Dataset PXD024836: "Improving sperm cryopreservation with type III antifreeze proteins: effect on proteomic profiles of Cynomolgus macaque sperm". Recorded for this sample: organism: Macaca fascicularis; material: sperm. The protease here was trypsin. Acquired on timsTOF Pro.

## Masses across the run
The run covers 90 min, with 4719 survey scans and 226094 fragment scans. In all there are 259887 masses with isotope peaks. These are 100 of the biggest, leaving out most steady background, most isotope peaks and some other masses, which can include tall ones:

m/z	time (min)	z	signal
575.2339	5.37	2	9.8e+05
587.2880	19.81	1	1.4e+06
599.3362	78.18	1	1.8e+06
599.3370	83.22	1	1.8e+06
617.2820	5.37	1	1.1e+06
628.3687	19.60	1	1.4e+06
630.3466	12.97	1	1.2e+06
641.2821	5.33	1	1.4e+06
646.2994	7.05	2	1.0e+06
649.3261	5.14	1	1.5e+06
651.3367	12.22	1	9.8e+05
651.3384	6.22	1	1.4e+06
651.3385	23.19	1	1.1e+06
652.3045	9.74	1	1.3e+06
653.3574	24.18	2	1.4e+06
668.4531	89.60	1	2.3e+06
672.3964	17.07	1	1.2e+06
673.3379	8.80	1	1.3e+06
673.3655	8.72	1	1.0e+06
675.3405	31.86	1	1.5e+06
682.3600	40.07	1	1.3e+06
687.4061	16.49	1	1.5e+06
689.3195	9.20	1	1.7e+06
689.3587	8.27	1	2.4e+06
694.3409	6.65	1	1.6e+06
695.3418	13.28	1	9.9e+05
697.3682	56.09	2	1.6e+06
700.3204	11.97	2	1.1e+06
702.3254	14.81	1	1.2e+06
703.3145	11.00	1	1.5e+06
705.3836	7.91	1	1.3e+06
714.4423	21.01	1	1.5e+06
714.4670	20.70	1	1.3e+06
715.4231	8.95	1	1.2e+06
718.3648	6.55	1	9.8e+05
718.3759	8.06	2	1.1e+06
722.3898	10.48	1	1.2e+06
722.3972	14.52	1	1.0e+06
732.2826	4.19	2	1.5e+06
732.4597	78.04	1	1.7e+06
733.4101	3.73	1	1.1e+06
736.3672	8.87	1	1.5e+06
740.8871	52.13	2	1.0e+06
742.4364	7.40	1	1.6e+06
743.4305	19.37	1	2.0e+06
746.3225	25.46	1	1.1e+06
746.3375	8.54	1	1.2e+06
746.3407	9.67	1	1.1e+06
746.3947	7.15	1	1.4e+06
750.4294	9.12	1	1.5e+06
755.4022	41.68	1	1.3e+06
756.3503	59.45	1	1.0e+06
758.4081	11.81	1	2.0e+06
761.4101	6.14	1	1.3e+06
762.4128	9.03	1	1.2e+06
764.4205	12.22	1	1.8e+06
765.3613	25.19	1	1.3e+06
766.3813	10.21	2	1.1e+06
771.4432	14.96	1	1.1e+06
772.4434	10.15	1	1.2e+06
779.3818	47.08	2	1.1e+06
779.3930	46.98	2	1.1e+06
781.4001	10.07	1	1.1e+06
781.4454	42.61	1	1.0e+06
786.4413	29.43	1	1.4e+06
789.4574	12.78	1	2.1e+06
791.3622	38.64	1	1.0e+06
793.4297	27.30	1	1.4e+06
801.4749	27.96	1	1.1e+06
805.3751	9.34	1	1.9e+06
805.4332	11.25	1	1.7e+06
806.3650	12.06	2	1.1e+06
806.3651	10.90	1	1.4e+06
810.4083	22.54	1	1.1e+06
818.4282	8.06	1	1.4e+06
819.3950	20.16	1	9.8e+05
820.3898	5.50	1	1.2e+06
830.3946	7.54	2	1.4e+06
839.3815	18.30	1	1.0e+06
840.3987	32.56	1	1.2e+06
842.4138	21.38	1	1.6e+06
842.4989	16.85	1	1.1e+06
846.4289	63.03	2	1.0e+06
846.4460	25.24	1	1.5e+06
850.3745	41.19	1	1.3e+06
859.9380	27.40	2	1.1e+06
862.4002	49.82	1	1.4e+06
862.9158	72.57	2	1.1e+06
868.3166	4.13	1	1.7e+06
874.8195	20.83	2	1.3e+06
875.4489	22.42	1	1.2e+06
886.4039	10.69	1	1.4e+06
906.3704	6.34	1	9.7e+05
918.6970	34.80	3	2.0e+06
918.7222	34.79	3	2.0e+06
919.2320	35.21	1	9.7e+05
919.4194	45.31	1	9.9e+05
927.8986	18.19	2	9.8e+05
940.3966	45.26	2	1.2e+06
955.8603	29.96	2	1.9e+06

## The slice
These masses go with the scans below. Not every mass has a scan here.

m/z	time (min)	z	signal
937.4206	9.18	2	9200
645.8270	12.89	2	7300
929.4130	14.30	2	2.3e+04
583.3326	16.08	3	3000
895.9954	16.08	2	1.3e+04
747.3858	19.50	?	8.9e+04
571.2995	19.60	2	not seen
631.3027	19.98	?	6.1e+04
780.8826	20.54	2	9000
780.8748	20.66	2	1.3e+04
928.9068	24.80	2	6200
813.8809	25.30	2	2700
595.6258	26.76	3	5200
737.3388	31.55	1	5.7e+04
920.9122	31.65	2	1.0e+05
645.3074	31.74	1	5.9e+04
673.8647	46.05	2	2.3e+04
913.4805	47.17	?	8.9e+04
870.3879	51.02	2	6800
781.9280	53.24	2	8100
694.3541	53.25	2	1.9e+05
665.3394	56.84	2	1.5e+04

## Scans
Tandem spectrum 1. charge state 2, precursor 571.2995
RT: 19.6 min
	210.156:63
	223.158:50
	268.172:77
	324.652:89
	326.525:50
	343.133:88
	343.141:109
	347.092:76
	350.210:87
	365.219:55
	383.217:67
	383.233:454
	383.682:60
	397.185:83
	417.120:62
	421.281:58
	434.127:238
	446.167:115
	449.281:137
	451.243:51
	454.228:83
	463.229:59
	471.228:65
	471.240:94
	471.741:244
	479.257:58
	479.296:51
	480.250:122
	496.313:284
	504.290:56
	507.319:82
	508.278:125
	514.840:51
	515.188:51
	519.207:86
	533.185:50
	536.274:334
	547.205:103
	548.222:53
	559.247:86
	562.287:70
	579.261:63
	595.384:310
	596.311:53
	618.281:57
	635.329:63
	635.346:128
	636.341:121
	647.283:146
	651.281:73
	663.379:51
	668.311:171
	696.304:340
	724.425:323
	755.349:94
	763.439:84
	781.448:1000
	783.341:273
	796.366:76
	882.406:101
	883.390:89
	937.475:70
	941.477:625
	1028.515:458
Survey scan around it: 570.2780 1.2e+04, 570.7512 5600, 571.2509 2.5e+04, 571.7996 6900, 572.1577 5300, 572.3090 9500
Annotation: 383.23 (y3+), 496.31 (y4+), 595.38 (y5+), 724.43 (y6+), 781.45 (y7+), 941.48 (y8+), 471.24 (y8++), 1028.52 (y9+), 547.21 (b5+), 479.30 (y4-NH3+), 763.44 (y7-H2O+), 343.14 (b3-H2O+), 562.29 (p-H2O++), 434.13 (int SC(+57.02)GE), 446.17 (int C(+57.02)GEV), 449.28 (int VIHV), 479.26 (int EVIH)
Candidates, best first:
- LSC(+57.02)GEVIHVK | confident, 99%

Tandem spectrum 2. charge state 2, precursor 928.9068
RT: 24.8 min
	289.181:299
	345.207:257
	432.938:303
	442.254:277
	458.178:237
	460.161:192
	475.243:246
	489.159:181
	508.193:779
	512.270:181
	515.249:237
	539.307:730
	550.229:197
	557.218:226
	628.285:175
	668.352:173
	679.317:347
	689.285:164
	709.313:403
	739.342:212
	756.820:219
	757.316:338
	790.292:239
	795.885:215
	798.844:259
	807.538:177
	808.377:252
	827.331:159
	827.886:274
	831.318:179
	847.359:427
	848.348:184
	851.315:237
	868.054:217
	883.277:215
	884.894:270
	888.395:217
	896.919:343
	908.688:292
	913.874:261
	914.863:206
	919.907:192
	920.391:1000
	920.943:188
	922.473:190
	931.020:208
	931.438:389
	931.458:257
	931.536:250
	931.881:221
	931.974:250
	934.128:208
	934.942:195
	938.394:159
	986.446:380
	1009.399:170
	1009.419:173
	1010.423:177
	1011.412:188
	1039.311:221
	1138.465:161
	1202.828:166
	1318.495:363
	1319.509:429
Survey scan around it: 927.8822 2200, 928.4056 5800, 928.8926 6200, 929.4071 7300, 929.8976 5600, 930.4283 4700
Annotation: 345.21 (y3+), 442.25 (y4+), 539.31 (y5+), 668.35 (y6+), 986.45 (y9+), 739.34 (y13++), 508.19 (b4+), 1318.50 (b11+), 919.91 (p-H2O++), 920.39 (p-NH3++), 1319.51 (b11+ 13C)
Candidates, best first:
- C(+39.99)VHQSLYM(+15.99)GNEPPPTK | doubtful, 35%

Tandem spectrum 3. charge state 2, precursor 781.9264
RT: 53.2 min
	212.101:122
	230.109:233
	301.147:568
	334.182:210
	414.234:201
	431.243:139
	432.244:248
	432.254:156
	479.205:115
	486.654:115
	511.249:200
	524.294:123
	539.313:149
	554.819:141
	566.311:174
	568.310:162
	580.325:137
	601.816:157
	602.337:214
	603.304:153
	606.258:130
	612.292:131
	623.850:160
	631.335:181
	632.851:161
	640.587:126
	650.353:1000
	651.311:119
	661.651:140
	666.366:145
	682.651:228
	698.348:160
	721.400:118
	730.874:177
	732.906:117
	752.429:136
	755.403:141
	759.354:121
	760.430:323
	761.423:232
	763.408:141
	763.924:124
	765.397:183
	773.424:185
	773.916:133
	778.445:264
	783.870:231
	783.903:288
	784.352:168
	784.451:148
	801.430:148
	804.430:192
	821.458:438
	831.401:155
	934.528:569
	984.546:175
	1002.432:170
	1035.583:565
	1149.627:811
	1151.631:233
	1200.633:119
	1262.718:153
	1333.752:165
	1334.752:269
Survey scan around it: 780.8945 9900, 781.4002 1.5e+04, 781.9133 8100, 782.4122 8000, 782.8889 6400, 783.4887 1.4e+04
Annotation: 432.25 (y4+), 650.35 (y6+), 821.46 (y7+), 934.53 (y8+), 1035.58 (y9+), 1149.63 (y10+), 1262.72 (y11+), 1333.75 (y12+), 230.11 (b2+), 301.15 (b3+), 414.23 (b4+), 984.55 (b9+), 566.31 (b10++), 804.43 (y7-NH3+), 212.10 (b2-H2O+), 511.25 (b5-NH3+), 612.29 (b6-NH3+), 1200.63 (b11-H2O+), 773.42 (p-NH3++), 1334.75 (y12+ 13C)
Candidates, best first:
- TQALNTLK(+43.01)AFSGIR | fairly confident, 90%

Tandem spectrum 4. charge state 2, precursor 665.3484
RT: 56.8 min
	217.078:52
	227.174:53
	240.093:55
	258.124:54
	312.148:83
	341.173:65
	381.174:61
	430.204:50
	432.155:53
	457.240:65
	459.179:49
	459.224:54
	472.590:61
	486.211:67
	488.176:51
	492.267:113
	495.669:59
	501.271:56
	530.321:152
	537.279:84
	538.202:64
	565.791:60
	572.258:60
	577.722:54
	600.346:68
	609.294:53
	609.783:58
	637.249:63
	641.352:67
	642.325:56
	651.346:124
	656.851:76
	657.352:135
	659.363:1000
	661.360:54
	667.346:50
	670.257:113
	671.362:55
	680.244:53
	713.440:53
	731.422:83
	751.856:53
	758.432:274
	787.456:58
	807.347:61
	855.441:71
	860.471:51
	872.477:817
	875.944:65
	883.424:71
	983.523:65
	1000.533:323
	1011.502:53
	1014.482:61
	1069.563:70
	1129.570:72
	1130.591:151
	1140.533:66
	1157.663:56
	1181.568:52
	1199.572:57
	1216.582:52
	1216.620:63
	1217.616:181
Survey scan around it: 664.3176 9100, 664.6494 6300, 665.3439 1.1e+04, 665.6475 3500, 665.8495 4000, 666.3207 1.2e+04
Annotation: 530.32 (y4+), 659.36 (y5+), 758.43 (y6+), 872.48 (y7+), 1000.53 (y8+), 1129.57 (y9+), 1216.62 (y10+), 572.26 (b5+), 641.35 (y5-H2O+), 855.44 (y7-NH3+), 983.52 (y8-NH3+), 492.27 (y8-NH3++), 1199.57 (y10-NH3+), 312.15 (b3-H2O+), 217.08 (int SE), 227.17 (int LL), 459.18 (int SEQN)
Candidates, best first:
- ISEQNVEELLR | confident, 99%

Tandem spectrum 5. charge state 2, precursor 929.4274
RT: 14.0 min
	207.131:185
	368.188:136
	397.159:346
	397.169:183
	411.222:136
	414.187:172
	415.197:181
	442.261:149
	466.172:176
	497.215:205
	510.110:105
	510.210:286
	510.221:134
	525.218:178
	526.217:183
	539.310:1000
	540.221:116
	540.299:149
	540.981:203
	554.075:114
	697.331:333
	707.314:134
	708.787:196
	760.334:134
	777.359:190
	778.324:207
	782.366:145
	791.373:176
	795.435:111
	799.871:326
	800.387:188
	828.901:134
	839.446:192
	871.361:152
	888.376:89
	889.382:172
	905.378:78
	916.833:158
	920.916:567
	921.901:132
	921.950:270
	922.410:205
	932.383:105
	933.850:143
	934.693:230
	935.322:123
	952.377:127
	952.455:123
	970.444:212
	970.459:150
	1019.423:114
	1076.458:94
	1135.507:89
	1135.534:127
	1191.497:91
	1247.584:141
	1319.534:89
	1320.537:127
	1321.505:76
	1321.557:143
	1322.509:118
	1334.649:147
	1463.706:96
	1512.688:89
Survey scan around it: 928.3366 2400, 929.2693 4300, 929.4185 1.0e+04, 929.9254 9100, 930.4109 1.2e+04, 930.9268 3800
Annotation: 442.26 (y4+), 539.31 (y5+), 970.46 (y9+), 799.87 (y14++), 397.17 (b3+), 525.22 (b4+), 888.38 (b7+), 1019.42 (b8+), 510.22 (b8++), 1076.46 (b9+), 1319.53 (b11+), 708.79 (b12++), 952.46 (y9-H2O+), 791.37 (y14-NH3++), 707.31 (b6-H2O+), 871.36 (b7-NH3+), 920.92 (p-NH3++), 466.17 (int YMGN), 1320.54 (b11+ 13C)
Candidates, best first:
- C(+57.02)VHQSLYMGNEPPPTK | confident, 99%

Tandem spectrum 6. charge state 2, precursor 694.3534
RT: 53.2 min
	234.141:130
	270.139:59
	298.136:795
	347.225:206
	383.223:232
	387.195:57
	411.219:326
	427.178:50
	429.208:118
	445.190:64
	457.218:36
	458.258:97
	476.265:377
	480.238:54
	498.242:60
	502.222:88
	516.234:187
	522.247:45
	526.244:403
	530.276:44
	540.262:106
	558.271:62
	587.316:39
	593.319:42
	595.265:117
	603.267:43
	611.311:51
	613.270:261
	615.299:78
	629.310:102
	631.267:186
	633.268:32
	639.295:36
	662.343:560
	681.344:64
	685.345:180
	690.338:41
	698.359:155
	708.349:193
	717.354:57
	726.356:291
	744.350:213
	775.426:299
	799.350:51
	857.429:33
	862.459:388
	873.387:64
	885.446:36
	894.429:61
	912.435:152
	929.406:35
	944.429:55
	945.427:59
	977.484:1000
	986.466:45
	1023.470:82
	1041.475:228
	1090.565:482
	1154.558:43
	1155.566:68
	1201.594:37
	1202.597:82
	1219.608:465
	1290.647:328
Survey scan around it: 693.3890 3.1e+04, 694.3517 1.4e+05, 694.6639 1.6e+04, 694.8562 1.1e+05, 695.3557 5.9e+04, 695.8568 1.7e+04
Annotation: 234.14 (y2+), 347.23 (y3+), 476.27 (y4+), 662.34 (y5+), 775.43 (y6+), 862.46 (y7+), 977.48 (y8+), 1090.57 (y9+), 1219.61 (y10+), 1290.65 (y11+), 298.14 (b3+), 411.22 (b4+), 526.24 (b5+), 613.27 (b6+), 726.36 (b7+), 912.44 (b8+), 1041.48 (b9+), 1154.56 (b10+), 458.26 (y4-H2O+), 480.24 (y8-H2O++), 1201.59 (y10-H2O+), 595.27 (b6-H2O+), 708.35 (b7-H2O+), 894.43 (b8-H2O+), 1023.47 (b9-H2O+), 270.14 (a3+), 383.22 (a4+), 698.36 (a7+), 685.35 (p-H2O++), 387.20 (int SLW), 429.21 (int LWE), 445.19 (int EIDS), 502.22 (int DSLW)
Candidates, best first:
- PAEIDSLWEISK | fairly confident, 90%

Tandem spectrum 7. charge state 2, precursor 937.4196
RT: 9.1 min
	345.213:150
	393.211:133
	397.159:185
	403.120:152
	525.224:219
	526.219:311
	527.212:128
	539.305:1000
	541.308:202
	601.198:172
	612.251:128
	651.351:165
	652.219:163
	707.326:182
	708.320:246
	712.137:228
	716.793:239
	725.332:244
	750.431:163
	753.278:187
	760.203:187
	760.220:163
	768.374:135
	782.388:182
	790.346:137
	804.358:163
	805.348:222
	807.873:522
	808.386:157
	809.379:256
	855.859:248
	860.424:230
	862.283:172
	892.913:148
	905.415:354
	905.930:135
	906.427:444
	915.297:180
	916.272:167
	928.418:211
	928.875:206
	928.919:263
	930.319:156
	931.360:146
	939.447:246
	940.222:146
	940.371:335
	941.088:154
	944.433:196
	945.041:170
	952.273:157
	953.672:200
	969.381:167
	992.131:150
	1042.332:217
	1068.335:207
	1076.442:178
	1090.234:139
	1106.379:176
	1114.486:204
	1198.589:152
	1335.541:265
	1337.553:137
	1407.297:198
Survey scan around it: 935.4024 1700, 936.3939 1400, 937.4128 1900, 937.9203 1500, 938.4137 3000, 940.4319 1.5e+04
Against scan 5, this peptide measures about 15.98 Da heavier. The peaks in common include that scan's b3+, b4+ and y5+. Shifted by that mass, divided by the ion's charge: scan 5's b11+ to 1335.54, b12++ to 716.79, y14++ to 807.87.
Annotation: 345.21 (y3+), 539.31 (y5+), 782.39 (y7+), 807.87 (y14++), 397.16 (b3+), 525.22 (b4+), 612.25 (b5+), 725.33 (b6+), 1335.54 (b11+), 716.79 (b12++), 707.33 (b6-H2O+), 708.32 (b6-NH3+), 805.35 (b14-NH3++), 855.86 (b15-NH3++), 928.42 (p-H2O++), 928.92 (p-NH3++), 393.21 (int PPPT)
Candidates, best first:
- C(+57.02)VHQSLYM(+15.99)GNEPPPTK | confident, 99%

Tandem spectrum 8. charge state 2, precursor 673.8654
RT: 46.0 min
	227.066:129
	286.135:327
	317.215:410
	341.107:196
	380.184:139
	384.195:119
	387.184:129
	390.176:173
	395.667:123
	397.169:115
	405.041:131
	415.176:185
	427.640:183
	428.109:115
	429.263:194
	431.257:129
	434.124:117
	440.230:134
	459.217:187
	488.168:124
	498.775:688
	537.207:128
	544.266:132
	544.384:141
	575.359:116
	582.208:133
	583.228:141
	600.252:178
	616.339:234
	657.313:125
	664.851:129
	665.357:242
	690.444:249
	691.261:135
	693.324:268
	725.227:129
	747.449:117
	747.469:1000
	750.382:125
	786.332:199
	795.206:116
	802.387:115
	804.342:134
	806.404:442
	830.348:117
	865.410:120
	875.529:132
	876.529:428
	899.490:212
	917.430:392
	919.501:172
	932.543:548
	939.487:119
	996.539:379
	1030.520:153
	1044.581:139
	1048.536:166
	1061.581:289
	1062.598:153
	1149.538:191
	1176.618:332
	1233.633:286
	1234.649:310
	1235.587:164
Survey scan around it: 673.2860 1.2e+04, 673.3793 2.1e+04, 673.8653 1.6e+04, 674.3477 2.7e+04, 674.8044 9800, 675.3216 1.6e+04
Annotation: 317.22 (y3+), 690.44 (y6+), 747.47 (y7+), 875.53 (y8+), 932.54 (y9+), 1061.58 (y10+), 1176.62 (y11+), 1233.63 (y12+), 286.14 (b3+), 415.18 (b4+), 600.25 (b6+), 804.34 (b8+), 917.43 (b9+), 1030.52 (b10+), 1044.58 (y10-NH3+), 397.17 (b4-H2O+), 583.23 (b6-NH3+), 786.33 (b8-H2O+), 387.18 (a4+), 664.85 (p-H2O++), 665.36 (p-NH3++), 390.18 (int GQGF), 431.26 (int GFLI)
Candidates, best first:
- IGDEGQGFLIAVK | confident, 99%

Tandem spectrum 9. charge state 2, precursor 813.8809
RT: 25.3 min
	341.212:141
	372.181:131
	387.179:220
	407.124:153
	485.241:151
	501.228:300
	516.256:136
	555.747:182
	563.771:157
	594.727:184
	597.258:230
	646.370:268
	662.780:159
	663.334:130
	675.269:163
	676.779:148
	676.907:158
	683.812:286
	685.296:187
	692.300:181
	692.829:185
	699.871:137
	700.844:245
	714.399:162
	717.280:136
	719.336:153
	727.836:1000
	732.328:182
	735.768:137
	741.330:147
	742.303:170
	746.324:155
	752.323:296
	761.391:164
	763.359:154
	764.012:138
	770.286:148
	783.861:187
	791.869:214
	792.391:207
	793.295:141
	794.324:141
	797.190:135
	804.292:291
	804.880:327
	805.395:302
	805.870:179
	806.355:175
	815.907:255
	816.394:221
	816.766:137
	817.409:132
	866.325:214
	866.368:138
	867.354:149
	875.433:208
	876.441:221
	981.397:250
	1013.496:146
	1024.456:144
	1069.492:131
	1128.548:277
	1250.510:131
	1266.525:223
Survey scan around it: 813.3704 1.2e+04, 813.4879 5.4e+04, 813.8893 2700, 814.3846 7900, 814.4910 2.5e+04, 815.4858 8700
Annotation: 646.37 (y6+), 761.39 (y7+), 875.43 (y8+), 563.77 (y11++), 727.84 (y14++), 763.36 (y15++), 372.18 (b4+), 501.23 (b5+), 752.32 (b8+), 866.37 (b9+), 981.40 (b10+), 1266.53 (b13+), 683.81 (y13-NH3++), 719.34 (y14-NH3++), 597.26 (b7-H2O+), 675.27 (b14-H2O++), 732.33 (b15-NH3++), 804.88 (p-H2O++), 876.44 (y8+ 13C)
Candidates, best first:
- TAAQEGGHNDGVETIK | confident, 99%

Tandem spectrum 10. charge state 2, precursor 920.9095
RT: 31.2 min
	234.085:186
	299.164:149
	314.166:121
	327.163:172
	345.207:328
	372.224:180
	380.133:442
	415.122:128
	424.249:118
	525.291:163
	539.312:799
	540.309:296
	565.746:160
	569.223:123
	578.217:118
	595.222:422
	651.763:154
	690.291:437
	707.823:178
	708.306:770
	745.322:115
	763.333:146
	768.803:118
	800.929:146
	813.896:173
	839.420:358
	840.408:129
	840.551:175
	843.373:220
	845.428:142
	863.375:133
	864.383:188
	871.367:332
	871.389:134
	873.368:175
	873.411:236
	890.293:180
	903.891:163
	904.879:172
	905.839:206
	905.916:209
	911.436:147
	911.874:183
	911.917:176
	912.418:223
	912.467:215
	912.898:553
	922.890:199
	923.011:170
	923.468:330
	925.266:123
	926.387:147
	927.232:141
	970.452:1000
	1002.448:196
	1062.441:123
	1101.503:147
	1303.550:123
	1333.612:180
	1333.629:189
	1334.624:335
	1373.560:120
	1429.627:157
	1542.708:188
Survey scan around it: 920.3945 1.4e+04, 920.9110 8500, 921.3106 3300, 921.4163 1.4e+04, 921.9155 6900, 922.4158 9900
Annotation: -
Candidates, best first: no confident match

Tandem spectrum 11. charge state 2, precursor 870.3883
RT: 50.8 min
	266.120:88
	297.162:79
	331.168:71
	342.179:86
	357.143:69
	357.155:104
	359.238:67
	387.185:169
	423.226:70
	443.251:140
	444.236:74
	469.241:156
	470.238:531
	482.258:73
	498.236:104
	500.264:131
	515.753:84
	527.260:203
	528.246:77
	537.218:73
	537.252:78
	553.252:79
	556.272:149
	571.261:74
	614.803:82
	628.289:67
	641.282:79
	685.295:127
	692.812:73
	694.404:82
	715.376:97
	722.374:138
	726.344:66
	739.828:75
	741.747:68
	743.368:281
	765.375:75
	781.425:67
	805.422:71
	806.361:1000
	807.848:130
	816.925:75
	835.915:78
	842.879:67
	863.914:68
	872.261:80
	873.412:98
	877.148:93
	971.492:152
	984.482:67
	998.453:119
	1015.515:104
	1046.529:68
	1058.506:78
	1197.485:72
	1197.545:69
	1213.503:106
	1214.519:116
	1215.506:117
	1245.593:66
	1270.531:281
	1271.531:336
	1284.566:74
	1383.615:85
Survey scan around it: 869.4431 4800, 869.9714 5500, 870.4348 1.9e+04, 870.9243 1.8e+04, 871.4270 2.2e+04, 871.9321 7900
Annotation: 1213.50 (y10+), 1270.53 (y11+), 1383.62 (y12+), 806.36 (y14++), 357.16 (b4+), 470.24 (b5+), 527.26 (b6+), 342.18 (int PML), 1271.53 (y11+ 13C)
Candidates, best first:
- GAPMLGPENTMMSFEK | fairly confident, 90%

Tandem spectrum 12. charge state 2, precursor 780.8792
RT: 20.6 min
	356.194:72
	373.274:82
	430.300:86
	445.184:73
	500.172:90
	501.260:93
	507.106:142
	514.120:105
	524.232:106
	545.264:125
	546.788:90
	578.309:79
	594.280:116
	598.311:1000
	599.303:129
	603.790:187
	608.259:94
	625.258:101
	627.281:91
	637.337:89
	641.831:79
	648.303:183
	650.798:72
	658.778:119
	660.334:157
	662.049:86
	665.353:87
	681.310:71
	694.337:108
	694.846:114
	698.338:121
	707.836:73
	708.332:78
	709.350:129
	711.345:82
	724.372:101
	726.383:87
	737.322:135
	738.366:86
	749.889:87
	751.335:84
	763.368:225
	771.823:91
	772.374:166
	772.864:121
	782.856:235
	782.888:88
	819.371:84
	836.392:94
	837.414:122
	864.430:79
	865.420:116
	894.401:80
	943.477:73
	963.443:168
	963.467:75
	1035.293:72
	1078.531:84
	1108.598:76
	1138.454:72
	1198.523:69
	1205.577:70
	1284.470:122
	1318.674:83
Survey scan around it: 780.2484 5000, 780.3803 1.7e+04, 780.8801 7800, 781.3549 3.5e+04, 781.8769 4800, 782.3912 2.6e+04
Annotation: 501.26 (y4+), 598.31 (y5+), 726.38 (y6+), 1205.58 (y10+), 1318.67 (y11+), 356.19 (b3+), 698.34 (b6+), 963.47 (b8+), 707.84 (b12++), 709.35 (y6-NH3+), 681.31 (b6-NH3+), 772.37 (p-NH3++), 708.33 (b12++ 13C)
Candidates, best first:
- NQLQDVHQPPQEK | confident, 99%

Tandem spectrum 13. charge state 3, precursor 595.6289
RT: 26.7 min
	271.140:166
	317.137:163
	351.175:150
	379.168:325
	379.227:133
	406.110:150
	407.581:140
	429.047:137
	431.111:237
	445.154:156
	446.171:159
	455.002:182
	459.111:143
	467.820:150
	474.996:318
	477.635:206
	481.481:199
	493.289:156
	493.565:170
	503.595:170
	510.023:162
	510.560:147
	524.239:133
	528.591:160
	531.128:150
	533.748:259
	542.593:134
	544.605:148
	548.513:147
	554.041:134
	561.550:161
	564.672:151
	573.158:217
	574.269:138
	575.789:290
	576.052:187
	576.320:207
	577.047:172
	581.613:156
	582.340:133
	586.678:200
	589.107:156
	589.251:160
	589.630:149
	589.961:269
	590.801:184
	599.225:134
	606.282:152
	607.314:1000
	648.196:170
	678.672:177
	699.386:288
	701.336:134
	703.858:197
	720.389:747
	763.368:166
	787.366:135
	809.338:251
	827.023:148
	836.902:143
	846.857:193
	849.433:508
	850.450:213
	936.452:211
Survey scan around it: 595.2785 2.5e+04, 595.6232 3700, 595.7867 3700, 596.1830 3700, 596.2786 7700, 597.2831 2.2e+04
Annotation: 607.31 (y5+), 720.39 (y6+), 849.43 (y7+), 703.86 (y12++), 379.17 (b4+), 936.45 (b9+), 524.24 (b10-H2O++), 351.18 (a4+), 589.63 (p-H2O+++), 589.96 (p-NH3+++)
Candidates, best first:
- PGSHVQSDKEIDAFVR | doubtful, 35%

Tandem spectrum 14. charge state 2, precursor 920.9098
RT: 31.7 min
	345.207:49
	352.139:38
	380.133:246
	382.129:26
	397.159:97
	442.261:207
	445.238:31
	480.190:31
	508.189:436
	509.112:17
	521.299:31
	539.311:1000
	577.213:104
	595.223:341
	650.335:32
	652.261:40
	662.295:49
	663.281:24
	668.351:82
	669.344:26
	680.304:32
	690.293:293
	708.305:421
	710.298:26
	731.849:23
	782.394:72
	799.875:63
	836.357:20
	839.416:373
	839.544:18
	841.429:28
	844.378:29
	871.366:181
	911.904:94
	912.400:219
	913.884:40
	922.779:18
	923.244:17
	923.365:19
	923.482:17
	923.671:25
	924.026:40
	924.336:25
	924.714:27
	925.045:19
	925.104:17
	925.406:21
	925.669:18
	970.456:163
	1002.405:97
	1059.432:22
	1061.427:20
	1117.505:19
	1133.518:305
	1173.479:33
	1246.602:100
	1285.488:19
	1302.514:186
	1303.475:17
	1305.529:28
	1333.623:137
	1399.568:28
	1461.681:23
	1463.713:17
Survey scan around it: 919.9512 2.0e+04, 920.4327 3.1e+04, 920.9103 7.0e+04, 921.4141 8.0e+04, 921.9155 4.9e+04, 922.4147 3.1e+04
Against scan 5, this peptide measures about 17.04 Da lighter. Recurring here: scan 5's y4+, y5+, y9+ and y14++. Moved by the same mass: scan 5's b3+ to 380.13, b4+ to 508.19, b8+ to 1002.41, b9+ to 1059.43, b11+ to 1302.51.
Annotation: 345.21 (y3+), 442.26 (y4+), 539.31 (y5+), 668.35 (y6+), 782.39 (y7+), 839.42 (y8+), 970.46 (y9+), 1133.52 (y10+), 1246.60 (y11+), 1333.62 (y12+), 1461.68 (y13+), 799.88 (y14++), 380.13 (b3+), 508.19 (b4+), 595.22 (b5+), 708.31 (b6+), 871.37 (b7+), 1002.41 (b8+), 1059.43 (b9+), 1173.48 (b10+), 1302.51 (b11+), 1399.57 (b12+), 521.30 (y5-H2O+), 650.34 (y6-H2O+), 577.21 (b5-H2O+), 690.29 (b6-H2O+), 1285.49 (b11-NH3+), 352.14 (a3+), 911.90 (p-H2O++), 912.40 (p-NH3++)
Candidates, best first:
- C(+39.99)VHQSLYMGNEPPPTK | leaning, 75%

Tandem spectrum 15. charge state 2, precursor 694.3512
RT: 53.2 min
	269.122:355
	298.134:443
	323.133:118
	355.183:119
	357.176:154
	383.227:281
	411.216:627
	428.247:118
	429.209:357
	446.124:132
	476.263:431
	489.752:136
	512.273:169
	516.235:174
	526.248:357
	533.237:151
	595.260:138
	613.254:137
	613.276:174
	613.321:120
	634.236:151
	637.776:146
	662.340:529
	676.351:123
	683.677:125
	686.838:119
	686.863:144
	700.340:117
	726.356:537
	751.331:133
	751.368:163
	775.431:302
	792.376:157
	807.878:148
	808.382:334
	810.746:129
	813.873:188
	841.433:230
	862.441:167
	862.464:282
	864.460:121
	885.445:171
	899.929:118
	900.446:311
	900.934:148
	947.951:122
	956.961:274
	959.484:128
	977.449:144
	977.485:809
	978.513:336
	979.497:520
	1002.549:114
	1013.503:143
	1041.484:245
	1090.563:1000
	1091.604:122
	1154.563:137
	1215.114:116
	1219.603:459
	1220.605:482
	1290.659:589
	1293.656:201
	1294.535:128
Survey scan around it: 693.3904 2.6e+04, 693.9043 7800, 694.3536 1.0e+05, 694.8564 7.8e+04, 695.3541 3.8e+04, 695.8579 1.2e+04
Same precursor as scan 6 and at about the same time. Shared peaks include that scan's y4+, y5+, y6+, y7+, y8+, y9+, y10+ and y11+.
Annotation: 476.26 (y4+), 662.34 (y5+), 775.43 (y6+), 862.46 (y7+), 977.49 (y8+), 1090.56 (y9+), 1219.60 (y10+), 1290.66 (y11+), 298.13 (b3+), 411.22 (b4+), 526.25 (b5+), 613.28 (b6+), 726.36 (b7+), 1041.48 (b9+), 1154.56 (b10+), 959.48 (y8-H2O+), 595.26 (b6-H2O+), 383.23 (a4+), 429.21 (int LWE), 1220.61 (y10+ 13C)
Candidates, best first:
- PAEIDSLWEISK | fairly confident, 90%

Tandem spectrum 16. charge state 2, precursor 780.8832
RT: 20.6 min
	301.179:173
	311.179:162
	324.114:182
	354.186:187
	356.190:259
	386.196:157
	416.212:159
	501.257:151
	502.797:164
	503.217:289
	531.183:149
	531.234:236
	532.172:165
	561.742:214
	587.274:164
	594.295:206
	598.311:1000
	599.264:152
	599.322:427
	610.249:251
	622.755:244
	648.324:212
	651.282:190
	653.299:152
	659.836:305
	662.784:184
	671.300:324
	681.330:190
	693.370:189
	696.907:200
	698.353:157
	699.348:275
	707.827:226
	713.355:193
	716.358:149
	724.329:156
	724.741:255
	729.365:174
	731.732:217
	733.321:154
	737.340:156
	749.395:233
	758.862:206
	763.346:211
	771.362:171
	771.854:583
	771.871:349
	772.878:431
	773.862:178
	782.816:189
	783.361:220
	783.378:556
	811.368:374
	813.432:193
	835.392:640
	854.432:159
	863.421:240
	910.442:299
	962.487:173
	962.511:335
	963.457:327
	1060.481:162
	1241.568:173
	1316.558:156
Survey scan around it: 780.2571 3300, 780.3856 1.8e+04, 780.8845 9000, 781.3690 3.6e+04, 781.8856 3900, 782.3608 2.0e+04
The same precursor as scan 12 and at about the same time. The peaks in common include that scan's b3+, b6+, b8+, b12++, y4+ and y5+.
Annotation: 501.26 (y4+), 598.31 (y5+), 863.42 (y7+), 962.51 (y8+), 659.84 (y11++), 356.19 (b3+), 599.26 (b5+), 698.35 (b6+), 835.39 (b7+), 963.46 (b8+), 707.83 (b12++), 386.20 (y3-H2O+), 1060.48 (y9-NH3+), 594.30 (y10-H2O++), 681.33 (b6-NH3+), 771.87 (p-H2O++)
Candidates, best first:
- NQLQDVHQPPQEK | confident, 99%

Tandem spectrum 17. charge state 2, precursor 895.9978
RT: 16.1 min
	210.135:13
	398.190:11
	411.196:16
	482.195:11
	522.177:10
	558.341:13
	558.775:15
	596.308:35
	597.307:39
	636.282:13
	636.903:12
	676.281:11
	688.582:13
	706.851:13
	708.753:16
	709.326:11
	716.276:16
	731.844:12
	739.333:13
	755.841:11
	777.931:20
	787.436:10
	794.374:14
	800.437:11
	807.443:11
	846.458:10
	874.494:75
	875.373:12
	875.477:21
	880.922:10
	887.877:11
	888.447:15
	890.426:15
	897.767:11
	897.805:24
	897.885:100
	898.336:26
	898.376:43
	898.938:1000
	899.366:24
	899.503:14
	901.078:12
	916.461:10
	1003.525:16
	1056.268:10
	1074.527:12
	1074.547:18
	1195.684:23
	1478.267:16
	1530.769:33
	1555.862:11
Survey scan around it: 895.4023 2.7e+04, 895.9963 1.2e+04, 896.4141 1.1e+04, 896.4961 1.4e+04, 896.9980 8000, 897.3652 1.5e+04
Annotation: 1195.68 (y10+), 777.93 (y14++), 846.46 (y15++), 411.20 (b4+), 596.31 (b6+), 800.44 (y6-NH3+), 558.78 (b11-H2O++)
Candidates, best first:
- VHSSGKPIPAC(+57.02)VVLK(+43.01)R | doubtful, 30%

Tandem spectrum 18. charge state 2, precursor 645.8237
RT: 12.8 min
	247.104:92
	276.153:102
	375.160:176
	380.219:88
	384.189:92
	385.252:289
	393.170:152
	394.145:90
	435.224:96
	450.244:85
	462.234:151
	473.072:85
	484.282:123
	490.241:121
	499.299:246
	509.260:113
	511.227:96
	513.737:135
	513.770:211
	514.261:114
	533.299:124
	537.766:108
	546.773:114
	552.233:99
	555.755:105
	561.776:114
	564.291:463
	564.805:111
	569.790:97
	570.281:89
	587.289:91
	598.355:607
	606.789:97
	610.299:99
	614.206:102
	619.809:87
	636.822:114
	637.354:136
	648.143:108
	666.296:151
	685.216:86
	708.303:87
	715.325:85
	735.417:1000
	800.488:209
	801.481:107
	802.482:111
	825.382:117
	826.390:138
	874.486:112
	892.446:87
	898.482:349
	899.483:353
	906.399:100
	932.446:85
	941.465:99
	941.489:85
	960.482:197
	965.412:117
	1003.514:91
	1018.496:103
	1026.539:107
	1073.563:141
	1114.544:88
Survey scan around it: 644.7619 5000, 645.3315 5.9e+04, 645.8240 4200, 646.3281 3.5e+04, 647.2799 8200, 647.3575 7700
Annotation: 385.25 (y3+), 499.30 (y4+), 598.36 (y5+), 735.42 (y6+), 898.48 (y7+), 1026.54 (y8+), 513.77 (y8++), 564.29 (y9++), 393.17 (b3+), 906.40 (b7+), 247.10 (b2-H2O+), 375.16 (b3-H2O+), 636.82 (p-H2O++), 899.48 (y7+ 13C)
Candidates, best first:
- YTQYHVNPLR | confident, 99%

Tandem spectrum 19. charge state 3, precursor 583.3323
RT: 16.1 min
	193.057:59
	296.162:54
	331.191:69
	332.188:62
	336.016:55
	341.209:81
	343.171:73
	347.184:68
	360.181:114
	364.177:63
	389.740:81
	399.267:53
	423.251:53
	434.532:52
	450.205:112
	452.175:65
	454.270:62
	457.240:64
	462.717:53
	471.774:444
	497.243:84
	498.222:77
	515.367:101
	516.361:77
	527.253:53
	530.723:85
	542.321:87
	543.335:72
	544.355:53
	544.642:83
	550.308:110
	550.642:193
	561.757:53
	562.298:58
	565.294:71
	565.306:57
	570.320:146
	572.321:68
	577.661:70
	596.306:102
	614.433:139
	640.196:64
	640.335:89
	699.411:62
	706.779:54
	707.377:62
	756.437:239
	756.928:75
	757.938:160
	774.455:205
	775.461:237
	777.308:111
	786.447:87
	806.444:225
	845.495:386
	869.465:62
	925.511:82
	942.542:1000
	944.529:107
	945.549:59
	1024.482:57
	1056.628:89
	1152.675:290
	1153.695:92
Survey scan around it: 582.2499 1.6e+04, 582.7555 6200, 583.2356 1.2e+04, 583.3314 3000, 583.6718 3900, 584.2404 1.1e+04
Annotation: 515.37 (y4+), 614.43 (y5+), 774.46 (y6+), 845.50 (y7+), 423.25 (y7++), 942.54 (y8+), 471.77 (y8++), 1152.68 (y10+), 756.44 (y14++), 550.31 (y15+++), 596.31 (b6+), 347.18 (b7++), 806.44 (b8+), 399.27 (y3-NH3+), 925.51 (y8-NH3+), 450.21 (b5-H2O+), 577.66 (p-NH3+++), 360.18 (int SSGK), 550.64 (y15+++ 13C)
Candidates, best first:
- VHSSGKPIPAC(+57.02)VVLKR | confident, 99%

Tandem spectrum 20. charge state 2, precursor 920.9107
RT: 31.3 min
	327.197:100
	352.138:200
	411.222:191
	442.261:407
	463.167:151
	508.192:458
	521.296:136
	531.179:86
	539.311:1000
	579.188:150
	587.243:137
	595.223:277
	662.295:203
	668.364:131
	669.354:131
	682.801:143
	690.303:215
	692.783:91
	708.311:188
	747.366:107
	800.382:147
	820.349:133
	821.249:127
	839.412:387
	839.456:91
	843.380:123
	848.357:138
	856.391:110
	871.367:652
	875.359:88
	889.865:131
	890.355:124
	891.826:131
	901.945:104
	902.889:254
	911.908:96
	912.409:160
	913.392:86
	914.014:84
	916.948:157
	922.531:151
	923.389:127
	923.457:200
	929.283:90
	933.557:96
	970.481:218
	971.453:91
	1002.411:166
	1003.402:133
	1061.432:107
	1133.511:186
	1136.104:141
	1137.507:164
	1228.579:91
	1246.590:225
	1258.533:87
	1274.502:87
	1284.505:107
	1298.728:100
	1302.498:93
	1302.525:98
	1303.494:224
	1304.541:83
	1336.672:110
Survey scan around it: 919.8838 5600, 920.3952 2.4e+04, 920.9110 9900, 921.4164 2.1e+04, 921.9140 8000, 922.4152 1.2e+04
Compared with scan 5, the neutral mass is about 17.03 Da lighter. Shared peaks include that scan's y4+, y5+ and y9+. Moved by the same mass: that scan's b4+ to 508.19, b8+ to 1002.41, b11+ to 1302.53.
Annotation: 442.26 (y4+), 539.31 (y5+), 668.36 (y6+), 839.41 (y8+), 970.48 (y9+), 1133.51 (y10+), 1246.59 (y11+), 508.19 (b4+), 595.22 (b5+), 708.31 (b6+), 871.37 (b7+), 1002.41 (b8+), 587.24 (b10++), 1302.53 (b11+), 327.20 (y3-H2O+), 521.30 (y5-H2O+), 1228.58 (y11-H2O+), 690.30 (b6-H2O+), 1284.51 (b11-H2O+), 911.91 (p-H2O++), 912.41 (p-NH3++)
Candidates, best first:
- C(+57.02)VHQ(-17.03)SLYMGNEPPPTK | leaning, 70%

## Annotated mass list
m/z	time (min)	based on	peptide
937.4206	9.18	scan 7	C(+57.02)VHQSLYM(+15.99)GNEPPPTK
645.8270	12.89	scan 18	YTQYHVNPLR
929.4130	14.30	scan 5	C(+57.02)VHQSLYMGNEPPPTK
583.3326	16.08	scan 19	VHSSGKPIPAC(+57.02)VVLKR
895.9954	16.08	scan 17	VHSSGKPIPAC(+57.02)VVLK(+43.01)R (only a guess)
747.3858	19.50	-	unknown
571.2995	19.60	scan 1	LSC(+57.02)GEVIHVK
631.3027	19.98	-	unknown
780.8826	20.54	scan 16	NQLQDVHQPPQEK
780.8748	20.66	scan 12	NQLQDVHQPPQEK
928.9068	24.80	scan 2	C(+39.99)VHQSLYM(+15.99)GNEPPPTK (only a guess)
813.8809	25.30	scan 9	TAAQEGGHNDGVETIK
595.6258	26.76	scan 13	PGSHVQSDKEIDAFVR (only a guess)
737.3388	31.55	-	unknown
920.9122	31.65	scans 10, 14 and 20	C(+39.99)VHQSLYMGNEPPPTK (uncertain)
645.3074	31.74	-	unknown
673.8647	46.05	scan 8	IGDEGQGFLIAVK
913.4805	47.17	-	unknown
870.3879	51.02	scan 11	GAPMLGPENTMMSFEK
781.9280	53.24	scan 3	TQALNTLK(+43.01)AFSGIR
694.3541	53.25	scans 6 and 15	PAEIDSLWEISK
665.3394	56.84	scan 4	ISEQNVEELLR